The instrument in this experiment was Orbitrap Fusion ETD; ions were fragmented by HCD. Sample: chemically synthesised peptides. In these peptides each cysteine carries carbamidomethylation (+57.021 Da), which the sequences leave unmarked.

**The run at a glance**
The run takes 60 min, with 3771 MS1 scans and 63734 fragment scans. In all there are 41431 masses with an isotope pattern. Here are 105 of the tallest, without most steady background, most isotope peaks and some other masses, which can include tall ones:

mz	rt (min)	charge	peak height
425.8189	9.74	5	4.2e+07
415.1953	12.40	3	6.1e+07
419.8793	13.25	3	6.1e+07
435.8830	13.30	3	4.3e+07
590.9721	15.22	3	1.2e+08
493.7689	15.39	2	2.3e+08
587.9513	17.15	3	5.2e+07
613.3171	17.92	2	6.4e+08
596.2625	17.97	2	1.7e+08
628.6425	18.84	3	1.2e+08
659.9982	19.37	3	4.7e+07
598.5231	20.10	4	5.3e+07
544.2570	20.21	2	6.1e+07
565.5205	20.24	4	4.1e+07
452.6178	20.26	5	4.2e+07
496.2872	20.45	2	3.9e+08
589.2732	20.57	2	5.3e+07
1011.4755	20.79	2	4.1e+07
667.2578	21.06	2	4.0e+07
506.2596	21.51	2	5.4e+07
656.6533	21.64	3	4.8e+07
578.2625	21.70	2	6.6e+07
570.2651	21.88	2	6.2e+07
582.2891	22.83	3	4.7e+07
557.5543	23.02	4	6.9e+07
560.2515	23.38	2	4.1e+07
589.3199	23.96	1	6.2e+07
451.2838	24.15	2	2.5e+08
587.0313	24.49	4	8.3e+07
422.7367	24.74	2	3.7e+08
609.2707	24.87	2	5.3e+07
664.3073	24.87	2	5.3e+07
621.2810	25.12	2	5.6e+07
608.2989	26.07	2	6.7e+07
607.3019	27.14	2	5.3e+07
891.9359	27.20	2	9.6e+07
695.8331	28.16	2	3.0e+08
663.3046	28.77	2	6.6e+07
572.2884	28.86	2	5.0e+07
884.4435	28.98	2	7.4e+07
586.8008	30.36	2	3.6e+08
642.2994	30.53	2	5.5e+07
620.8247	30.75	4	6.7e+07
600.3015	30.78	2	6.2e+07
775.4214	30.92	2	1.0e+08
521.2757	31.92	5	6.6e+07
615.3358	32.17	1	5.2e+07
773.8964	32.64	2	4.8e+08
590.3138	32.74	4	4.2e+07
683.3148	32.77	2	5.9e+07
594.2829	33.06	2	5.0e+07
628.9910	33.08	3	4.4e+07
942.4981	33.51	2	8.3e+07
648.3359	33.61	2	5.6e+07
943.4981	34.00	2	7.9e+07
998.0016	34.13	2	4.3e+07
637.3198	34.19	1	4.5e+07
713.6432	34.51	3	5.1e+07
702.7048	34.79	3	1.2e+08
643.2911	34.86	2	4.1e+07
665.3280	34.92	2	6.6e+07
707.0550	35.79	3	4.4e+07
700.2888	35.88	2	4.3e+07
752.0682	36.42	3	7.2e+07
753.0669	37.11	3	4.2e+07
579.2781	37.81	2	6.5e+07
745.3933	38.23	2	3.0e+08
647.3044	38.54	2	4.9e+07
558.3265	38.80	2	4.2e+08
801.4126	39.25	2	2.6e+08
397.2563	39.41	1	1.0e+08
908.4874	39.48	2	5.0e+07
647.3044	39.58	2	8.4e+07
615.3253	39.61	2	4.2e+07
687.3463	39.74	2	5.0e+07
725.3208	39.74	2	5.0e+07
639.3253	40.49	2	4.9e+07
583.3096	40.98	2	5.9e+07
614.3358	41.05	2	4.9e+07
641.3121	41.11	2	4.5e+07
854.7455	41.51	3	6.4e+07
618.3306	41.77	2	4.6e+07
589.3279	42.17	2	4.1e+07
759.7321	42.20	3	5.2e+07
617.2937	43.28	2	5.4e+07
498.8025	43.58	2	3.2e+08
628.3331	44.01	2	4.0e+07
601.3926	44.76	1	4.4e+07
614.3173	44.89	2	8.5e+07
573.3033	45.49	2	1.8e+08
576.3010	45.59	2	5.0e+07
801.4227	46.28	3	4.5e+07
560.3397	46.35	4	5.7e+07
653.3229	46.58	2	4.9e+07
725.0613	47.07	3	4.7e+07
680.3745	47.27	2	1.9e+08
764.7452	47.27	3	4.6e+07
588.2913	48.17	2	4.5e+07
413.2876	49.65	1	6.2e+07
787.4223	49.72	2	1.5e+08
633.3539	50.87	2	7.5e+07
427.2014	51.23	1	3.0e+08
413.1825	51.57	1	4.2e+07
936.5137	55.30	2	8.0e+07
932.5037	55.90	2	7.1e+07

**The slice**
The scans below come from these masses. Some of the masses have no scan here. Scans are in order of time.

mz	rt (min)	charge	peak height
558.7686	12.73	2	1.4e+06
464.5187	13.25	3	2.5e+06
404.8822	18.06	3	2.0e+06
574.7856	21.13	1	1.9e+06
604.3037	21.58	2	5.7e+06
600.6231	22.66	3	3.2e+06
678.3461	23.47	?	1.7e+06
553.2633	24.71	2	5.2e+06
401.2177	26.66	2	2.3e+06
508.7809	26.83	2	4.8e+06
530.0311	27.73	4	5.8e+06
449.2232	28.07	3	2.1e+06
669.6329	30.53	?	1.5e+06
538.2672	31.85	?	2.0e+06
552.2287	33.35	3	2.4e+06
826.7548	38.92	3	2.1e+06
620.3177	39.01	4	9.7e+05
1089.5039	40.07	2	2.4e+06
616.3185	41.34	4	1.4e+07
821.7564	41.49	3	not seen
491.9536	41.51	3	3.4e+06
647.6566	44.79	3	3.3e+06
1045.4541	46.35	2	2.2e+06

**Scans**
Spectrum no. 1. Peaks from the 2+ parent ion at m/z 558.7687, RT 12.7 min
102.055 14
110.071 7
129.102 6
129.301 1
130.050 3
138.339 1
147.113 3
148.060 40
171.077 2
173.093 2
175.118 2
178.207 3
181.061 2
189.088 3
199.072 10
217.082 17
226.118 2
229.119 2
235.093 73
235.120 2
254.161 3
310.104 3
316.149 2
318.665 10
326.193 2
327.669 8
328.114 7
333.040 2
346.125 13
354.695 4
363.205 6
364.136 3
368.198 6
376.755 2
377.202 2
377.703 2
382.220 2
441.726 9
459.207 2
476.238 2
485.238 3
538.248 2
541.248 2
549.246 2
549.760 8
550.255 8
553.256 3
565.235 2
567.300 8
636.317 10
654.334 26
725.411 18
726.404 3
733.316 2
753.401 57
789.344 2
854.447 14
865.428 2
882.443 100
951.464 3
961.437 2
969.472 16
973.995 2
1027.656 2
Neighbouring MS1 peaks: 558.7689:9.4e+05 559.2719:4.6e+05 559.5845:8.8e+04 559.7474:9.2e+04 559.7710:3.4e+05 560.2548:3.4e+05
Top candidate: RPQANSVESE, probability 0.99
Marked peaks: 102.055 = immonium E, 130.050 = y1-H2O+, 148.060 = y1+, 217.082 = y2-H2O+, 226.118 = int(PQ), 229.119 = int(VE), 235.093 = y2+, 254.161 = b2+, 316.149 = int(SVE), 318.665 = b6-H2O++, 327.669 = b6++, 346.125 = y3-H2O+, 364.136 = y3+, 368.198 = b7-H2O++, 377.202 = b7++, 382.220 = b3+, 441.726 = b8++, 476.238 = b9-H2O++, 485.238 = b9++, 549.760 = prec-H2O++, 550.255 = prec-H2O++ iso1, 567.300 = b5+, 636.317 = b6-H2O+, 654.334 = b6+, 725.411 = a7+, 726.404 = a7+ iso1, 753.401 = b7+, 854.447 = a8+, 882.443 = b8+, 951.464 = b9-H2O+, 969.472 = b9+

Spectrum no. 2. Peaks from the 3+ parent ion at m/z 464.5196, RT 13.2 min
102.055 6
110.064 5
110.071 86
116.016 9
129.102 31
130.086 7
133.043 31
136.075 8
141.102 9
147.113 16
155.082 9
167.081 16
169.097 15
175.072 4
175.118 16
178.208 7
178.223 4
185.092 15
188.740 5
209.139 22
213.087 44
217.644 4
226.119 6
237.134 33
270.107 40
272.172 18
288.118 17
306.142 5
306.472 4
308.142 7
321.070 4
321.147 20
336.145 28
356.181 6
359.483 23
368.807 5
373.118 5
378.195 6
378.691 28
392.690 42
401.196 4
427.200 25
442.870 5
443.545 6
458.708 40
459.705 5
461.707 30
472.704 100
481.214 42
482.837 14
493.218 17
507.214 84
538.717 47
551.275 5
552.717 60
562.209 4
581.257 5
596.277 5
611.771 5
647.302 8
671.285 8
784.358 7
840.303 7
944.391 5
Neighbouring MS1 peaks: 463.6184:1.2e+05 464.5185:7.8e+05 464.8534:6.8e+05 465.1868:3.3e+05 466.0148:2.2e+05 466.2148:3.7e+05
Top candidate: HVHCHLCCPDG, probability 0.99
Marked peaks: 110.064 = b2-H2O++, 110.071 = immonium H, 133.043 = immonium C(cam), 209.139 = a2+, 237.134 = b2+, 270.107 = y3-H2O+, 288.118 = y3+, 336.145 = b5++, 356.181 = b3-H2O+, 373.118 = int(CPD), 392.690 = b6++, 472.704 = b7++, 552.717 = b8++, 671.285 = b5+, 784.358 = b6+, 840.303 = y7-H2O+, 944.391 = b7+

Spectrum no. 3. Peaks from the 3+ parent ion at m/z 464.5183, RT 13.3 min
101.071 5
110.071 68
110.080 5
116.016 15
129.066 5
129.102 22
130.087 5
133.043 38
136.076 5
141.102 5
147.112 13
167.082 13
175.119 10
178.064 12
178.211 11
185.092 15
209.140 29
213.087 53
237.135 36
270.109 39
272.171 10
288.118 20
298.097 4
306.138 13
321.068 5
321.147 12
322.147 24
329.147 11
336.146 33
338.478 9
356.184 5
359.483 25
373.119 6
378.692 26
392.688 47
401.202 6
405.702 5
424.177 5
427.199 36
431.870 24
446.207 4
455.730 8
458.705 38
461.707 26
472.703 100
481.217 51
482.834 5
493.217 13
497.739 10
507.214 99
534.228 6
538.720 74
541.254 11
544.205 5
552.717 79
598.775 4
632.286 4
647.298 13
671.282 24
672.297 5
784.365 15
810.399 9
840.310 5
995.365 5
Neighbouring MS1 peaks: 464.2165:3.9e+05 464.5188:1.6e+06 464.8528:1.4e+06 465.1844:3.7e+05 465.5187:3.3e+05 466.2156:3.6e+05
The same precursor as scan 2 and at about the same time. Recurring here: scan 2's b2+, b5+, b5++, b6+, b6++, b7++, b8++ and y3+.
Top candidate: HVHCHLCCPDG, probability 0.99
Marked peaks: 110.071 = immonium H, 133.043 = immonium C(cam), 209.140 = a2+, 237.135 = b2+, 270.109 = y3-H2O+, 288.118 = y3+, 336.146 = b5++, 356.184 = b3-H2O+, 373.119 = int(CPD), 392.688 = b6++, 472.703 = b7++, 534.228 = b4+, 552.717 = b8++, 671.282 = b5+, 672.297 = b5+ iso1, 784.365 = b6+, 840.310 = y7-H2O+

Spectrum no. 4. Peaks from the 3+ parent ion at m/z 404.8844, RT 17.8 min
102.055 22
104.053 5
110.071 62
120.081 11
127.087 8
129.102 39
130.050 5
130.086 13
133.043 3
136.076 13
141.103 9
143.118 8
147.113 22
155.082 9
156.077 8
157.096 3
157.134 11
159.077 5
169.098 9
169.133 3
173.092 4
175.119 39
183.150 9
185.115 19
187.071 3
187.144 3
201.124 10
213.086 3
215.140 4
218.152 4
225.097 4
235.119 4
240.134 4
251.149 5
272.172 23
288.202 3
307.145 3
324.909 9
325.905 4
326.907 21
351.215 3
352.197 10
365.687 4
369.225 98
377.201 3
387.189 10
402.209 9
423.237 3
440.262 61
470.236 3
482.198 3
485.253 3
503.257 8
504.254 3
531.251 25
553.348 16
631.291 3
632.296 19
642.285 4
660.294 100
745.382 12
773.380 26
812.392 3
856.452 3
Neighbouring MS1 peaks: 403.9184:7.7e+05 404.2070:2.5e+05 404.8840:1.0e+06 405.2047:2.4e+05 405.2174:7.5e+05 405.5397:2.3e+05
Top candidate: ARSSEELAPPR, probability 0.99
Marked peaks: 102.055 = immonium E, 141.103 = int(AP-CO), 169.098 = int(AP), 175.119 = y1+, 185.115 = y3++, 272.172 = y2+, 351.215 = y3-H2O+, 352.197 = y3-NH3+, 369.225 = y3+, 387.189 = b7++, 402.209 = b4+, 423.237 = y4-NH3+, 440.262 = y4+, 503.257 = a5+, 504.254 = a5+ iso1, 531.251 = b5+, 553.348 = y5+, 632.296 = a6+, 642.285 = b6-H2O+, 660.294 = b6+, 745.382 = a7+, 773.380 = b7+

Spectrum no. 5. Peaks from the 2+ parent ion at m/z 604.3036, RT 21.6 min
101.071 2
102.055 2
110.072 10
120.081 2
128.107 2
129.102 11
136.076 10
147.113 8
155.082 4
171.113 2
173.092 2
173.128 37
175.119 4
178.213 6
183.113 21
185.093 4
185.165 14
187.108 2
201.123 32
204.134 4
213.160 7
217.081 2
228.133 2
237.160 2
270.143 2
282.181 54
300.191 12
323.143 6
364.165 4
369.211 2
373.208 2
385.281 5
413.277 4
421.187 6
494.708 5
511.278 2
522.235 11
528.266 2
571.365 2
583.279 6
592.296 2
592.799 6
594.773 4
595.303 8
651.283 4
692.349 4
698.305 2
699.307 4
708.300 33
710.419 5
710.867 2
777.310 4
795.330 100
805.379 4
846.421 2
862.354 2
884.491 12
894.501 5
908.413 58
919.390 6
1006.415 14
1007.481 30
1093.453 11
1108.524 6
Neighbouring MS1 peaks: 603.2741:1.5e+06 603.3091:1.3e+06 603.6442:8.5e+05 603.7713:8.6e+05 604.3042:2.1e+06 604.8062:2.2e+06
Top candidate: VTVISGETGCGK, probability 0.99
Marked peaks: 102.055 = immonium E, 129.102 = y1-H2O+, 147.113 = y1+, 173.128 = a2+, 183.113 = b2-H2O+, 185.165 = int(VI-CO), 187.108 = y2-NH3+, 201.123 = b2+, 204.134 = y2+, 213.160 = int(VI), 282.181 = b3-H2O+, 300.191 = b3+, 364.165 = y3+, 385.281 = a4+, 413.277 = b4+, 421.187 = y4+, 522.235 = y5+, 595.303 = prec-H2O++, 651.283 = y6+, 708.300 = y7+, 795.330 = y8+, 908.413 = y9+, 1007.481 = y10+, 1108.524 = y11+

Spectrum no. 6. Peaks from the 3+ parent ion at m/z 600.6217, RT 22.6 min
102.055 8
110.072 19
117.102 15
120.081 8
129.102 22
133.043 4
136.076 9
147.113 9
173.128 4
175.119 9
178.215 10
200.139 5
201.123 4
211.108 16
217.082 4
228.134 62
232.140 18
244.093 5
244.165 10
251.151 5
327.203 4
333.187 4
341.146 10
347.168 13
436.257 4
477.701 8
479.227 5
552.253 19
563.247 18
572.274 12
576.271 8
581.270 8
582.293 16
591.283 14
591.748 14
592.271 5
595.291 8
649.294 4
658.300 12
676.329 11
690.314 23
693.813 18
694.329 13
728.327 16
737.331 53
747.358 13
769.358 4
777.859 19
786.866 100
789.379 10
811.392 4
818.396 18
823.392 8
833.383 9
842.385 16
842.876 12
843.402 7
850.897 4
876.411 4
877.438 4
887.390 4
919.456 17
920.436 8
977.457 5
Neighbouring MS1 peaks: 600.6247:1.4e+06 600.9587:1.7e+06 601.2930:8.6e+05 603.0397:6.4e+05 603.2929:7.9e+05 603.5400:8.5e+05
Top candidate: VQVSAGDSHTAALTDDGR, probability 0.99
Marked peaks: 110.072 = immonium H, 175.119 = y1+, 200.139 = a2+, 211.108 = b2-NH3+, 217.082 = int(TD), 228.134 = b2+, 232.140 = y2+, 244.093 = int(AGD), 327.203 = b3+, 347.168 = y3+, 563.247 = y5+, 572.274 = y11++, 649.294 = y13-H2O++, 658.300 = y13++, 676.329 = y6+, 693.813 = y14++, 728.327 = y15-H2O++, 737.331 = y15++, 747.358 = y7+, 777.859 = y16-H2O++, 786.866 = y16++, 818.396 = y8+, 842.385 = y17-NH3++, 842.876 = y17-NH3++ iso1, 850.897 = y17++, 919.456 = y9+

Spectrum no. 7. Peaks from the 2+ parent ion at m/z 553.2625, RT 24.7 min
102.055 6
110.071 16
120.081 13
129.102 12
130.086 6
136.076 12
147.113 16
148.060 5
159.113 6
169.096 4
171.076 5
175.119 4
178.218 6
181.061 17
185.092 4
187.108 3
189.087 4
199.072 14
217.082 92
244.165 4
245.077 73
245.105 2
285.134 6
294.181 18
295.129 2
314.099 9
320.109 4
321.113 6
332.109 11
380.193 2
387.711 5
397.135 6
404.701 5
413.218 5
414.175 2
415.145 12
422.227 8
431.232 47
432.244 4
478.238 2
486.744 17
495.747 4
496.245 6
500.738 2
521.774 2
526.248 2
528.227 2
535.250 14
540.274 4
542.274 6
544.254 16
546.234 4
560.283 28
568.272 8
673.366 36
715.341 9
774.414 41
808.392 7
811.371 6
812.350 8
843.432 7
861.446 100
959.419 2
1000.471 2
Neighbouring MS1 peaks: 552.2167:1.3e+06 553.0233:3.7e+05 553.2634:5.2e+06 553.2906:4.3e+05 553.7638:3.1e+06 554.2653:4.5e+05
Top candidate: DESTLEHFK, probability 0.99
Marked peaks: 102.055 = immonium E, 110.071 = immonium H, 120.081 = immonium F, 129.102 = y1-H2O+, 130.086 = y1-NH3+, 147.113 = y1+, 171.076 = int(ST-H2O), 189.087 = int(ST), 217.082 = a2+, 245.077 = b2+, 285.134 = int(HF), 294.181 = y2+, 314.099 = b3-H2O+, 332.109 = b3+, 380.193 = int(LEH), 387.711 = y6++, 414.175 = int(EHF), 415.145 = b4-H2O+, 486.744 = y8-H2O++, 495.747 = y8++, 528.227 = b5-H2O+, 542.274 = y4-H2O+, 544.254 = prec-H2O++, 560.283 = y4+, 673.366 = y5+, 774.414 = y6+, 843.432 = y7-H2O+, 861.446 = y7+, 959.419 = b8+

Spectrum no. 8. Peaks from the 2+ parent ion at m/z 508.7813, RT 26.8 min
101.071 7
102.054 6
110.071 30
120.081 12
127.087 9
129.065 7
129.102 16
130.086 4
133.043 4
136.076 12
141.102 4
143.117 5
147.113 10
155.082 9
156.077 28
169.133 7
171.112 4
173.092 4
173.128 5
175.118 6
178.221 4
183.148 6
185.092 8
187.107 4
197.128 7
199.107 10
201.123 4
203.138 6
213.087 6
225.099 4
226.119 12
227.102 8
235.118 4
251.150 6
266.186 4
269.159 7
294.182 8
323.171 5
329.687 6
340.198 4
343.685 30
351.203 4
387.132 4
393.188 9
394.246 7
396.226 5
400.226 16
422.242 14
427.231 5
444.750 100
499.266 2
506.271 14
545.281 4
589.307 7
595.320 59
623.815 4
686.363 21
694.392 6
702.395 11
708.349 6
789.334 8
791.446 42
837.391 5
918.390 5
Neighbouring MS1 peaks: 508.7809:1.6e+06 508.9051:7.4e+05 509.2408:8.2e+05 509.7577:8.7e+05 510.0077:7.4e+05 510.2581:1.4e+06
Top candidate: AGPPVPASHIA, probability 0.99
Marked peaks: 101.071 = a2+, 110.071 = immonium H, 127.087 = int(GP-CO), 129.065 = b2+, 155.082 = int(GP), 169.133 = int(PV-CO), 197.128 = int(PV), 203.138 = y2+, 225.099 = int(SH), 226.119 = b3+, 251.150 = int(HI), 294.182 = int(PPV), 323.171 = b4+, 340.198 = y3+, 351.203 = int(GPPV), 393.188 = int(PASH), 394.246 = a5+, 396.226 = y8++, 422.242 = b5+, 427.231 = y4+, 444.750 = y9++, 506.271 = int(PASHI), 589.307 = int(PVPASH), 595.320 = y6+, 694.392 = y7+, 791.446 = y8+

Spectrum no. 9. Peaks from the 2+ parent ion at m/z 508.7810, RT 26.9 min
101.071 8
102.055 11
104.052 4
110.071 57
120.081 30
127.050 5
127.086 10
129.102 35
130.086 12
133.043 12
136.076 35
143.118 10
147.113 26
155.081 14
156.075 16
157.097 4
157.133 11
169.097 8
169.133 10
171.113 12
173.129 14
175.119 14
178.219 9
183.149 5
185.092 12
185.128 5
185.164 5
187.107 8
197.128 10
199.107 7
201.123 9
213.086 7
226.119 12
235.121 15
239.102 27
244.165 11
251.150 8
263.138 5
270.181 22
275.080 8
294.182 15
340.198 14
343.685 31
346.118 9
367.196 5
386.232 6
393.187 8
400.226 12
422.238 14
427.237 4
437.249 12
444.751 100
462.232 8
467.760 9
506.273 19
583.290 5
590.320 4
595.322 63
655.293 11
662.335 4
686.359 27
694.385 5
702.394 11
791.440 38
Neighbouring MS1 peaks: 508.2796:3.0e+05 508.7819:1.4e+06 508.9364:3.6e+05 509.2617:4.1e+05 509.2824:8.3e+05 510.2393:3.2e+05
The same precursor as scan 8 and at about the same time. Recurring here: scan 8's b3+, b5+, y3+, y4+, y6+, y7+, y8+ and y9++.
Top candidate: AGPPVPASHIA, probability 0.99
Marked peaks: 101.071 = a2+, 110.071 = immonium H, 185.128 = y2-H2O+, 226.119 = b3+, 294.182 = int(PPV), 340.198 = y3+, 393.187 = int(PASH), 422.238 = b5+, 427.237 = y4+, 444.751 = y9++, 506.273 = int(PASHI), 590.320 = b7+, 595.322 = y6+, 694.385 = y7+, 791.440 = y8+

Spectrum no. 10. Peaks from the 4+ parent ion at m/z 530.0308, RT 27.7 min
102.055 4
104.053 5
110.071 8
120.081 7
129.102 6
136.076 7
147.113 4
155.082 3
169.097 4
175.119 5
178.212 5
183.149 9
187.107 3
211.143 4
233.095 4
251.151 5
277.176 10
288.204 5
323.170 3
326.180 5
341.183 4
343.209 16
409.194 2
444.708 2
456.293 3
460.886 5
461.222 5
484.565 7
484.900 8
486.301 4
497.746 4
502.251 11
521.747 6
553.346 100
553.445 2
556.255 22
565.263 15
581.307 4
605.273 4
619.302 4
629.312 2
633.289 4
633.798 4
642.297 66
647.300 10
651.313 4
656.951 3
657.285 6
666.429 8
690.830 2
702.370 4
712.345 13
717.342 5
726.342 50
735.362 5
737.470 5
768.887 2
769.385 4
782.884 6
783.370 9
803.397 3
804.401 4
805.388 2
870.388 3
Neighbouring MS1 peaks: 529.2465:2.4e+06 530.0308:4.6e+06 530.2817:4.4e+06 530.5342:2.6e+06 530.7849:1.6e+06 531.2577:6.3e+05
Top candidate: HRDTHPGSPGSPGPALRPLPA, probability 0.90; else HRDTHPGSPGSPGPALPRLPA, probability 0.10
The order of two neighbouring residues is in doubt.
Marked peaks (first sequence): 110.071 = immonium H, 155.082 = int(PG), 169.097 = y2-H2O+, 183.149 = int(PL-CO), 187.107 = y2+, 211.143 = int(PL), 277.176 = y5++, 323.170 = int(PGPA), 409.194 = b3+, 444.708 = b8++, 460.886 = b14+++, 461.222 = b14+++ iso1, 484.565 = b15+++, 484.900 = b15+++ iso1, 521.747 = b10++, 553.346 = y5+, 556.255 = b11-H2O++, 565.263 = b11++, 605.273 = b12-NH3++, 619.302 = a5+, 633.289 = b13-H2O++, 633.798 = b13-H2O++ iso1, 642.297 = b13++, 647.300 = b5+, 666.429 = y6+, 690.830 = b14++, 717.342 = b15-H2O++, 726.342 = b15++, 737.470 = y7+, 782.884 = b16++, 783.370 = b7-H2O+, 870.388 = b8-H2O+

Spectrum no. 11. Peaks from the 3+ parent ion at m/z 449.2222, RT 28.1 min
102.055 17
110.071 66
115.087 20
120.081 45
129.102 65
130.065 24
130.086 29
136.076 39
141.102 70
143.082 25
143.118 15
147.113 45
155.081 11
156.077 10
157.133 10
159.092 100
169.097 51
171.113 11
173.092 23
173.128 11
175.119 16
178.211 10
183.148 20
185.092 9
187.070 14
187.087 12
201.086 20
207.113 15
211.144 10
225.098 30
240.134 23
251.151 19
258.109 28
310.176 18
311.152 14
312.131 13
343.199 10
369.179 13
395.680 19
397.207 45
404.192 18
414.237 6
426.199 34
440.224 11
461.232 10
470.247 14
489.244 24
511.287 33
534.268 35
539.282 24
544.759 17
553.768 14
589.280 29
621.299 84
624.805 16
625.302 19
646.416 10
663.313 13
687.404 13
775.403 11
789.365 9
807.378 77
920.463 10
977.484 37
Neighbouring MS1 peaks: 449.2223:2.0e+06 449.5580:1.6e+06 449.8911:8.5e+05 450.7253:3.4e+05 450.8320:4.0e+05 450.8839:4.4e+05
Top candidate: PAAEEPGNPGGPPR, probability 0.50; else anything else, probability 0.50
Marked peaks: 102.055 = immonium E, 141.102 = a2+, 169.097 = b2+, 175.119 = y1+, 240.134 = b3+, 369.179 = b4+, 489.244 = y10++, 544.759 = y11-H2O++, 553.768 = y11++, 589.280 = y12++, 624.805 = y13++, 625.302 = y13++ iso1, 977.484 = y10+

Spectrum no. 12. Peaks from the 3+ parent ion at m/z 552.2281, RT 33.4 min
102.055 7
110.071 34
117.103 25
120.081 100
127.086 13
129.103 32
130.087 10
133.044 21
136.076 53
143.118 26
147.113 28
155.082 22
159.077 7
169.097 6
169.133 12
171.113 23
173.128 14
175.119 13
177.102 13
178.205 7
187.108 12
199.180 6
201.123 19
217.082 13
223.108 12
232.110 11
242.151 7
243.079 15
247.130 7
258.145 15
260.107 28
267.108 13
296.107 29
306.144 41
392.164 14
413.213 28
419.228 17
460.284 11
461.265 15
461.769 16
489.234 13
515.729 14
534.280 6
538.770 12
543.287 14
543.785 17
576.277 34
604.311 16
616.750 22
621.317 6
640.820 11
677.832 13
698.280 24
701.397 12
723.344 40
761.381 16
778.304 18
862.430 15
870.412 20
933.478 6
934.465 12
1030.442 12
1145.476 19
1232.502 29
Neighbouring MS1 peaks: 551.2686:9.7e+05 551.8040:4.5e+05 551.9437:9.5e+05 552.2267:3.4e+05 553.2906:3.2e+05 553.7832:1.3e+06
Top candidate: VCYSDCFFYHEK, probability 0.99
Marked peaks: 102.055 = immonium E, 110.071 = immonium H, 120.081 = immonium F, 129.103 = y1-H2O+, 130.087 = y1-NH3+, 133.044 = immonium C(cam), 136.076 = immonium Y, 147.113 = y1+, 232.110 = a2+, 258.145 = y2-H2O+, 260.107 = b2+, 267.108 = int(HE), 413.213 = y3+, 515.729 = y7++, 576.277 = y4+, 616.750 = y9++, 698.280 = y10++, 723.344 = y5+, 778.304 = y11++, 870.412 = y6+, 1030.442 = y7+, 1145.476 = y8+, 1232.502 = y9+

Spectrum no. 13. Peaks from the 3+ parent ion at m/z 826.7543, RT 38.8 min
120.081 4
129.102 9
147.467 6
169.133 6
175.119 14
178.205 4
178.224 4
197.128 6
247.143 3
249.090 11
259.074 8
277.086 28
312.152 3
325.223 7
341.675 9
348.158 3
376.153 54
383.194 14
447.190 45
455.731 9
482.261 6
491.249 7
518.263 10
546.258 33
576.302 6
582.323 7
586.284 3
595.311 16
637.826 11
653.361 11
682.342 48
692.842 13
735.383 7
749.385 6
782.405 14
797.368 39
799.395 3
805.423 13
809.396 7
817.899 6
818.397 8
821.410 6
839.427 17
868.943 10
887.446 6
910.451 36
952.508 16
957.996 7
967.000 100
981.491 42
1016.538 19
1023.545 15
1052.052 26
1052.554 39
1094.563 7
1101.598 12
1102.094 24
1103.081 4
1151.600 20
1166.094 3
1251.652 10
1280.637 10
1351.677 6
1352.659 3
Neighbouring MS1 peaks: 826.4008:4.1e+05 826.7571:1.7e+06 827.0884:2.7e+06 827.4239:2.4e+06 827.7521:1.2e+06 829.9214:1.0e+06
Top candidate: M(ox)EVAVPVKQEAEGLALDSPWHR, probability 0.99
Marked peaks: 169.133 = int(VP-CO), 175.119 = y1+, 197.128 = int(VP), 249.090 = a2+, 259.074 = b2-H2O+, 277.086 = b2+, 312.152 = b3-CH4SO+, 325.223 = int(PVK), 341.675 = y5++, 348.158 = a3+, 376.153 = b3+, 383.194 = b4-CH4SO+, 447.190 = b4+, 455.731 = y7++, 482.261 = b5-CH4SO+, 491.249 = y8++, 518.263 = a5+, 546.258 = b5+, 576.302 = y10++, 582.323 = int(PVKQE), 595.311 = y4+, 653.361 = int(PVKQEA), 682.342 = y5+, 692.842 = b13++, 749.385 = b14++, 797.368 = y6+, 805.423 = prec-CH4SO+++, 868.943 = y15++, 910.451 = y7+, 957.996 = y17-H2O++, 967.000 = y17++, 981.491 = y8+, 1016.538 = y18++, 1052.052 = y19++, 1052.554 = y19++ iso1, 1094.563 = y9+, 1101.598 = y20++, 1102.094 = y20++ iso1, 1151.600 = y10+, 1280.637 = y11+, 1351.677 = y12+, 1352.659 = y12+ iso1

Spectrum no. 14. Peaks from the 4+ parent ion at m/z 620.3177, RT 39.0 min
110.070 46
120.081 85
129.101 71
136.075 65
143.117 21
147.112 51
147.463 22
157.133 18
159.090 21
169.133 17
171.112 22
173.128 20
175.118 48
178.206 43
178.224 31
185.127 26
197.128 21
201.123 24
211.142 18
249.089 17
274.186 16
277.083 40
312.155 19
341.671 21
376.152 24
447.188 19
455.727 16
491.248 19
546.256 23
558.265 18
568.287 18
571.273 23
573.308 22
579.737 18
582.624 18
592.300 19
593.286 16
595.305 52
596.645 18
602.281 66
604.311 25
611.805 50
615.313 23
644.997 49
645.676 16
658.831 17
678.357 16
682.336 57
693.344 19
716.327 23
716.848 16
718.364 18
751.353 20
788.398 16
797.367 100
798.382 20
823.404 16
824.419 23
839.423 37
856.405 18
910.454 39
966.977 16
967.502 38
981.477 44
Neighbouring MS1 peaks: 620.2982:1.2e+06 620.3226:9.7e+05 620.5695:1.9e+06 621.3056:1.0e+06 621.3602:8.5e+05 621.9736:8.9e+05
Same neutral mass as scan 13, in a different charge state and at about the same time. Recurring here: that scan's y4+, y5+, y5++, y6+, y7+, y7++, y8+ and y8++.
Top candidate: M(ox)EVAVPVKQEAEGLALDSPWHR, probability 0.90
Marked peaks: 110.070 = immonium H, 159.090 = immonium W, 175.118 = y1+, 249.089 = a2+, 277.083 = b2+, 312.155 = b3-CH4SO+, 341.671 = y5++, 376.152 = b3+, 447.188 = b4+, 455.727 = y7++, 491.248 = y8++, 546.256 = b5+, 595.305 = y4+, 604.311 = prec-CH4SO++++, 644.997 = y17+++, 682.336 = y5+, 797.367 = y6+, 798.382 = y6+ iso1, 910.454 = y7+, 981.477 = y8+

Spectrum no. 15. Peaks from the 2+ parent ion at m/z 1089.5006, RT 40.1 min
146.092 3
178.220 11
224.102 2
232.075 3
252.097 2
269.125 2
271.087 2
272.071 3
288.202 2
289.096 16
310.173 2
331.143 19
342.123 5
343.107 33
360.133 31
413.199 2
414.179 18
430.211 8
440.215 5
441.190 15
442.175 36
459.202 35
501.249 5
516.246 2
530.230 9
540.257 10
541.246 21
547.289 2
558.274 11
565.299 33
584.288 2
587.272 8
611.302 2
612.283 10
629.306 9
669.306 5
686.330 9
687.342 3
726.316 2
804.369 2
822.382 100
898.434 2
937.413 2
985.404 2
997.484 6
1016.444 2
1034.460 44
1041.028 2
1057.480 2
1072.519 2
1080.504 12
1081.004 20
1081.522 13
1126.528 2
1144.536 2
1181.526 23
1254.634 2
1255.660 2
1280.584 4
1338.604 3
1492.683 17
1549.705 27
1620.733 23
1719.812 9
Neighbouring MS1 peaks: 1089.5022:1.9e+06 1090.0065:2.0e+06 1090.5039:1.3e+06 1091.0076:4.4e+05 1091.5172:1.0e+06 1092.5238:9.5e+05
Top candidate: QCAVVAGPDVFPDPCPGTYK, probability 0.99
Marked peaks: 232.075 = int(CA), 271.087 = b2-H2O+, 272.071 = b2-NH3+, 289.096 = b2+, 310.173 = y2+, 331.143 = int(CAV), 342.123 = b3-H2O+, 343.107 = b3-NH3+, 360.133 = b3+, 430.211 = int(CAVV), 441.190 = b4-H2O+, 442.175 = b4-NH3+, 459.202 = b4+, 540.257 = b5-H2O+, 541.246 = b5-NH3+, 547.289 = y5-H2O+, 558.274 = b5+, 565.299 = y5+, 611.302 = b6-H2O+, 612.283 = b6-NH3+, 629.306 = b6+, 669.306 = b7-NH3+, 686.330 = b7+, 687.342 = b7+ iso1, 804.369 = y7-H2O+, 822.382 = y7+, 937.413 = y8+, 997.484 = b10+, 1016.444 = y9-H2O+, 1034.460 = y9+, 1080.504 = prec-H2O++, 1081.004 = prec-NH3++, 1081.522 = prec-NH3++ iso1, 1126.528 = b11-H2O+, 1144.536 = b11+, 1181.526 = y10+, 1280.584 = y11+, 1338.604 = b13-H2O+, 1492.683 = y13+, 1549.705 = y14+, 1620.733 = y15+, 1719.812 = y16+

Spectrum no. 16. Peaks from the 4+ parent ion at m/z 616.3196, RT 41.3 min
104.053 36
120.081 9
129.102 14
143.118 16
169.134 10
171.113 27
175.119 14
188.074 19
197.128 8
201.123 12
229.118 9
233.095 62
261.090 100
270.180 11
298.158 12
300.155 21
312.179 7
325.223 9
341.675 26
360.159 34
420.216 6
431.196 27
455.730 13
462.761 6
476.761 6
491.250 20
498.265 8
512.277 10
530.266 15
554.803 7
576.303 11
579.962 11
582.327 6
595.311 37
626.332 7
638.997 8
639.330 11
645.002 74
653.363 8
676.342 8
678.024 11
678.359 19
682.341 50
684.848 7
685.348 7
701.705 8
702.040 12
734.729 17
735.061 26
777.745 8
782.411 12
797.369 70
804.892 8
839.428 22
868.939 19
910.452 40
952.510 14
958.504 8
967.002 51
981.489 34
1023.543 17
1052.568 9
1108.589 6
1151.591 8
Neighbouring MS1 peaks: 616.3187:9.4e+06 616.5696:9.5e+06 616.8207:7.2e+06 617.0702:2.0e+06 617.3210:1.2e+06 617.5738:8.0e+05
Compared with scan 13, this peptide measures about 15.99 Da lighter. Shared peaks include that scan's y7+, y7++, y8+, y8++, y10+, y10++, y15++ and y17++. Shifted by that mass, divided by the ion's charge: that scan's b2+ to 261.090, b3+ to 360.159, b4+ to 431.196, b5+ to 530.266, b13++ to 684.848.
Top candidate: MEVAVPVKQEAEGLALDSPWHR, probability 0.99
Marked peaks: 104.053 = immonium M, 143.118 = int(VA-CO), 169.134 = int(VP-CO), 171.113 = int(VA), 175.119 = y1+, 197.128 = int(VP), 201.123 = int(EV-CO), 229.118 = int(EV), 233.095 = a2+, 261.090 = b2+, 270.180 = int(VAV), 298.158 = y4++, 300.155 = int(EVA), 312.179 = y2+, 325.223 = int(PVK), 341.675 = y5++, 360.159 = b3+, 431.196 = b4+, 455.730 = y7++, 491.250 = y8++, 530.266 = b5+, 576.303 = y10++, 582.327 = int(PVKQE), 595.311 = y4+, 645.002 = y17+++, 653.363 = int(PVKQEA), 676.342 = y12++, 678.024 = y18+++, 678.359 = y18+++ iso1, 682.341 = y5+, 684.848 = b13++, 685.348 = b13++ iso1, 701.705 = y19+++, 702.040 = y19+++ iso1, 734.729 = y20+++, 735.061 = y20+++ iso1, 777.745 = y21+++, 797.369 = y6+, 804.892 = y14++, 868.939 = y15++, 910.452 = y7+, 967.002 = y17++, 981.489 = y8+, 1151.591 = y10+

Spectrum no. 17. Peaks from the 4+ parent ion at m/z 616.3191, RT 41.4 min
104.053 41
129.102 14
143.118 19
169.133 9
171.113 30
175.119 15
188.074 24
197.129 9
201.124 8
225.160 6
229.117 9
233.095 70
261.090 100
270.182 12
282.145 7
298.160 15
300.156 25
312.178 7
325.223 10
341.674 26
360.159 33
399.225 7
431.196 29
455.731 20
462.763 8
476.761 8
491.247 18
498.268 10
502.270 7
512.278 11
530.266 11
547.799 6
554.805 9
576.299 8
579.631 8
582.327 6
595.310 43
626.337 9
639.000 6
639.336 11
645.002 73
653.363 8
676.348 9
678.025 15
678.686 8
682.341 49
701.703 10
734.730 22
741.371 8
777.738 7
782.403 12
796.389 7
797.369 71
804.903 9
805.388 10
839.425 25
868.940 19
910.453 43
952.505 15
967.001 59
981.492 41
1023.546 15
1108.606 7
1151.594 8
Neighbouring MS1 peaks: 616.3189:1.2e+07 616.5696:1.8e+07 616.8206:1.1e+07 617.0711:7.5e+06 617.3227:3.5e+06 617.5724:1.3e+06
Same precursor as scan 16 and at about the same time. The peaks in common include scan 16's y12++, y15++, y17++, y17+++, y18+++, y19+++, y20+++ and y21+++.
Top candidate: MEVAVPVKQEAEGLALDSPWHR, probability 0.99
Marked peaks: 104.053 = immonium M, 143.118 = int(VA-CO), 169.133 = int(VP-CO), 171.113 = int(VA), 175.119 = y1+, 197.129 = int(VP), 201.124 = int(EV-CO), 229.117 = int(EV), 233.095 = a2+, 261.090 = b2+, 270.182 = int(VAV), 282.145 = int(EVA-H2O), 298.160 = y4++, 300.156 = int(EVA), 312.178 = y2+, 325.223 = int(PVK), 341.674 = y5++, 360.159 = b3+, 399.225 = int(EVAV), 431.196 = b4+, 455.731 = y7++, 491.247 = y8++, 502.270 = a5+, 530.266 = b5+, 576.299 = y10++, 579.631 = y15+++, 582.327 = int(PVKQE), 595.310 = y4+, 645.002 = y17+++, 653.363 = int(PVKQEA), 676.348 = y12++, 678.025 = y18+++, 682.341 = y5+, 701.703 = y19+++, 734.730 = y20+++, 777.738 = y21+++, 797.369 = y6+, 868.940 = y15++, 910.453 = y7+, 967.001 = y17++, 981.492 = y8+, 1151.594 = y10+

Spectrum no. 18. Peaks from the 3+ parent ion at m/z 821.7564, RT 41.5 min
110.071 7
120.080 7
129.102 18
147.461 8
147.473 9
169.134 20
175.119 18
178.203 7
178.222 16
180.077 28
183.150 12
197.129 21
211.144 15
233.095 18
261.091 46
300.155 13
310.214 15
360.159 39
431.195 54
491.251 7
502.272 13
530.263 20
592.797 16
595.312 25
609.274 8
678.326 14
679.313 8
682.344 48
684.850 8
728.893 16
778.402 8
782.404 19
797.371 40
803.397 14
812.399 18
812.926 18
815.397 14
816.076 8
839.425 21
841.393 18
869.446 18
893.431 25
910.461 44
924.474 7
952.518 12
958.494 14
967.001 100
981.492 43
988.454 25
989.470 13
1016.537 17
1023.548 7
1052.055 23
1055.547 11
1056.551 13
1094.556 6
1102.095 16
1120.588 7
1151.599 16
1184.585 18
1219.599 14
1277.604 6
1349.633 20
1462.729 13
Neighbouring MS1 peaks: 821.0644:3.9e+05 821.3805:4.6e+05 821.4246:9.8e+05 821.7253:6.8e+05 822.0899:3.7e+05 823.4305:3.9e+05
Top candidate: MEVAVPVKQEAEGLALDSPWHR with an M+1 precursor, probability 0.99
Marked peaks: 110.071 = immonium H, 169.134 = int(VP-CO), 175.119 = y1+, 197.129 = int(VP), 233.095 = a2+, 261.091 = b2+, 300.155 = int(EVA), 360.159 = b3+, 431.195 = b4+, 491.251 = y8++, 502.272 = a5+, 530.263 = b5+, 595.312 = y4+, 682.344 = y5+, 684.850 = b13++, 797.371 = y6+, 893.431 = y7-NH3+, 910.461 = y7+, 958.494 = y17-NH3++, 967.001 = y17++, 981.492 = y8+, 1016.537 = y18++, 1052.055 = y19++, 1151.599 = y10+

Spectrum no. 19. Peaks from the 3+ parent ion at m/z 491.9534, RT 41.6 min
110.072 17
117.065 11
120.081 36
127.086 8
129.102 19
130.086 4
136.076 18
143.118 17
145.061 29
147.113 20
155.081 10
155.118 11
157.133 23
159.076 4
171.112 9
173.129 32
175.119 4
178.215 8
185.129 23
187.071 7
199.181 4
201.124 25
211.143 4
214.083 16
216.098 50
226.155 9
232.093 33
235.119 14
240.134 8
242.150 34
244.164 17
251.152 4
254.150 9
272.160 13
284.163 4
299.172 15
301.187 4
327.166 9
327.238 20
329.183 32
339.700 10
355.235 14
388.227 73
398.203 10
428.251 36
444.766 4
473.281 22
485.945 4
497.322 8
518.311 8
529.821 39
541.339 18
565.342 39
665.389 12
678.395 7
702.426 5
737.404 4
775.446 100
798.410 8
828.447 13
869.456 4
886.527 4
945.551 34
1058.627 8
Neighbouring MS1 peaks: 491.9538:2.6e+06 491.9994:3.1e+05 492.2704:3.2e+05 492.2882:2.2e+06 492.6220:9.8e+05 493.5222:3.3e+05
Top candidate: SGSLALGLPHLPSPK, probability 0.99
Marked peaks: 110.072 = immonium H, 117.065 = a2+, 129.102 = y1-H2O+, 130.086 = y1-NH3+, 143.118 = int(LG-CO), 145.061 = b2+, 147.113 = y1+, 157.133 = int(LA-CO), 171.112 = int(LG), 173.129 = int(SL-CO), 185.129 = int(LA), 201.124 = int(SL), 211.143 = int(LP), 214.083 = b3-H2O+, 226.155 = y2-H2O+, 232.093 = b3+, 235.119 = int(PH), 242.150 = int(ALG), 244.164 = y2+, 251.152 = int(HL), 254.150 = int(SLA-H2O), 272.160 = int(SLA), 327.166 = b4-H2O+, 329.183 = int(GSLA), 339.700 = y6++, 355.235 = int(LALG), 388.227 = y7++, 398.203 = b5-H2O+, 428.251 = y4+, 444.766 = y8++, 473.281 = y9++, 485.945 = prec-H2O+++, 529.821 = y10++, 541.339 = y5+, 565.342 = y11++, 678.395 = y6+, 775.446 = y7+, 945.551 = y9+, 1058.627 = y10+

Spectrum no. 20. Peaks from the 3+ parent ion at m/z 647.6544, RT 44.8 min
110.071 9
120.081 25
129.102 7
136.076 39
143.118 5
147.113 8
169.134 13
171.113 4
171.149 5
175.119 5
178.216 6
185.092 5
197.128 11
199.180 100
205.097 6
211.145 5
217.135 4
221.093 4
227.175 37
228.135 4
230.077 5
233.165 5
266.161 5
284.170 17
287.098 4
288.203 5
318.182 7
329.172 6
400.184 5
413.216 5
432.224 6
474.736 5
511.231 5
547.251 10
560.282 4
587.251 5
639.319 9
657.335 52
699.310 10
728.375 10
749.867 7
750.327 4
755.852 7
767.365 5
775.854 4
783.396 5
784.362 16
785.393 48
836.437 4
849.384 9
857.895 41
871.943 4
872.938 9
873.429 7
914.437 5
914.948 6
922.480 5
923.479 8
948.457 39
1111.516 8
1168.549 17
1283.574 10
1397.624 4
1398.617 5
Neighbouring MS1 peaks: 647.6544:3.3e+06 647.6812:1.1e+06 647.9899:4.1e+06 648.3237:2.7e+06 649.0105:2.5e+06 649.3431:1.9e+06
Top candidate: IIFGLNDGYYGAPFEHK, probability 0.99
Marked peaks: 110.071 = immonium H, 120.081 = immonium F, 129.102 = y1-H2O+, 136.076 = immonium Y, 143.118 = int(GL-CO), 147.113 = y1+, 171.113 = int(GL), 199.180 = a2+, 205.097 = int(FG), 221.093 = int(GY), 227.175 = b2+, 228.135 = int(LN), 230.077 = int(ND), 266.161 = y2-H2O+, 284.170 = y2+, 287.098 = int(NDG), 318.182 = int(IFG), 329.172 = y5++, 400.184 = int(GLND), 413.216 = y3+, 432.224 = int(FGLN), 474.736 = y8++, 511.231 = int(PFEH), 547.251 = y9-H2O++, 560.282 = y4+, 639.319 = y5-H2O+, 657.335 = y5+, 699.310 = y12++, 728.375 = y6+, 755.852 = y13++, 775.854 = y14-NH3++, 784.362 = y14++, 785.393 = y7+, 849.384 = y15-NH3++, 857.895 = y15++, 914.437 = y16++, 914.948 = y16++ iso1, 948.457 = y8+, 1111.516 = y9+, 1168.549 = y10+, 1283.574 = y11+, 1397.624 = y12+, 1398.617 = y12+ iso1

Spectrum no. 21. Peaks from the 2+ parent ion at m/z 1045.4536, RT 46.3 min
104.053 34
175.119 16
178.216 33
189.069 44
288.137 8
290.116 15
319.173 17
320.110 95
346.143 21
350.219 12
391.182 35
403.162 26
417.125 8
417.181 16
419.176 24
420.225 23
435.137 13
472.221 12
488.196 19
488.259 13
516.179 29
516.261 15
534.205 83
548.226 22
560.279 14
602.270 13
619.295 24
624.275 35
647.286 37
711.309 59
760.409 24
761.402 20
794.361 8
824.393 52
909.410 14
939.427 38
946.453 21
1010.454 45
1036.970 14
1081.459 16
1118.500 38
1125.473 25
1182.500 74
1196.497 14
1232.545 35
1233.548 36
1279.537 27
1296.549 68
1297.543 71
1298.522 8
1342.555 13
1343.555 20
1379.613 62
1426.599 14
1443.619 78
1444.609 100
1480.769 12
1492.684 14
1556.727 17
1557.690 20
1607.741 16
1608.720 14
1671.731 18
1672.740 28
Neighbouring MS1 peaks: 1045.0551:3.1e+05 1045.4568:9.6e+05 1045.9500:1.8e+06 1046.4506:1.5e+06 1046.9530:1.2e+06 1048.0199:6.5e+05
Top candidate: MGMVDIFNGDADLSGM(ox)TGSR, probability 0.99
Marked peaks: 104.053 = immonium M, 175.119 = y1+, 189.069 = b2+, 288.137 = int(GMV), 319.173 = y3+, 320.110 = b3+, 346.143 = int(MVD), 391.182 = a4+, 403.162 = int(GMVD), 419.176 = b4+, 420.225 = y4+, 534.205 = b5+, 560.279 = y6-CH4SO+, 619.295 = a6+, 624.275 = y6+, 647.286 = b6+, 711.309 = y7+, 794.361 = b7+, 824.393 = y8+, 939.427 = y9+, 946.453 = y10-CH4SO+, 1010.454 = y10+, 1118.500 = y12-CH4SO+, 1125.473 = y11+, 1182.500 = y12+, 1232.545 = y13-CH4SO+, 1233.548 = y13-CH4SO+ iso1, 1279.537 = y13-NH3+, 1296.549 = y13+, 1297.543 = y13+ iso1, 1379.613 = b13+, 1426.599 = y14-NH3+, 1443.619 = y14+, 1444.609 = y14+ iso1, 1492.684 = y15-CH4SO+, 1607.741 = y16-CH4SO+, 1608.720 = y16-CH4SO+ iso1, 1671.731 = y16+, 1672.740 = y16+ iso1

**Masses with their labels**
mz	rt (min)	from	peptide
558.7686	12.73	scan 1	RPQANSVESE
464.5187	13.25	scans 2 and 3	HVHCHLCCPDG
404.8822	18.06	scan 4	ARSSEELAPPR
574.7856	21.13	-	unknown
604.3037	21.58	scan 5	VTVISGETGCGK
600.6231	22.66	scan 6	VQVSAGDSHTAALTDDGR
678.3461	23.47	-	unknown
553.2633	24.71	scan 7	DESTLEHFK
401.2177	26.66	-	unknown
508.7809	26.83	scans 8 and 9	AGPPVPASHIA
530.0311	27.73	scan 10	HRDTHPGSPGSPGPALRPLPA
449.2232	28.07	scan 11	PAAEEPGNPGGPPR (uncertain)
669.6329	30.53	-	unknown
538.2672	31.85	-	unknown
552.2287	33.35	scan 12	VCYSDCFFYHEK
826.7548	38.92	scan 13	M(ox)EVAVPVKQEAEGLALDSPWHR
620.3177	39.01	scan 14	M(ox)EVAVPVKQEAEGLALDSPWHR
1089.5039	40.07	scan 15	QCAVVAGPDVFPDPCPGTYK
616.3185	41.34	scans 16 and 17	MEVAVPVKQEAEGLALDSPWHR
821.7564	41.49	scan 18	MEVAVPVKQEAEGLALDSPWHR with an M+1 precursor
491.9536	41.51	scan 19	SGSLALGLPHLPSPK
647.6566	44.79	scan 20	IIFGLNDGYYGAPFEHK
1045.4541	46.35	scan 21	MGMVDIFNGDADLSGM(ox)TGSR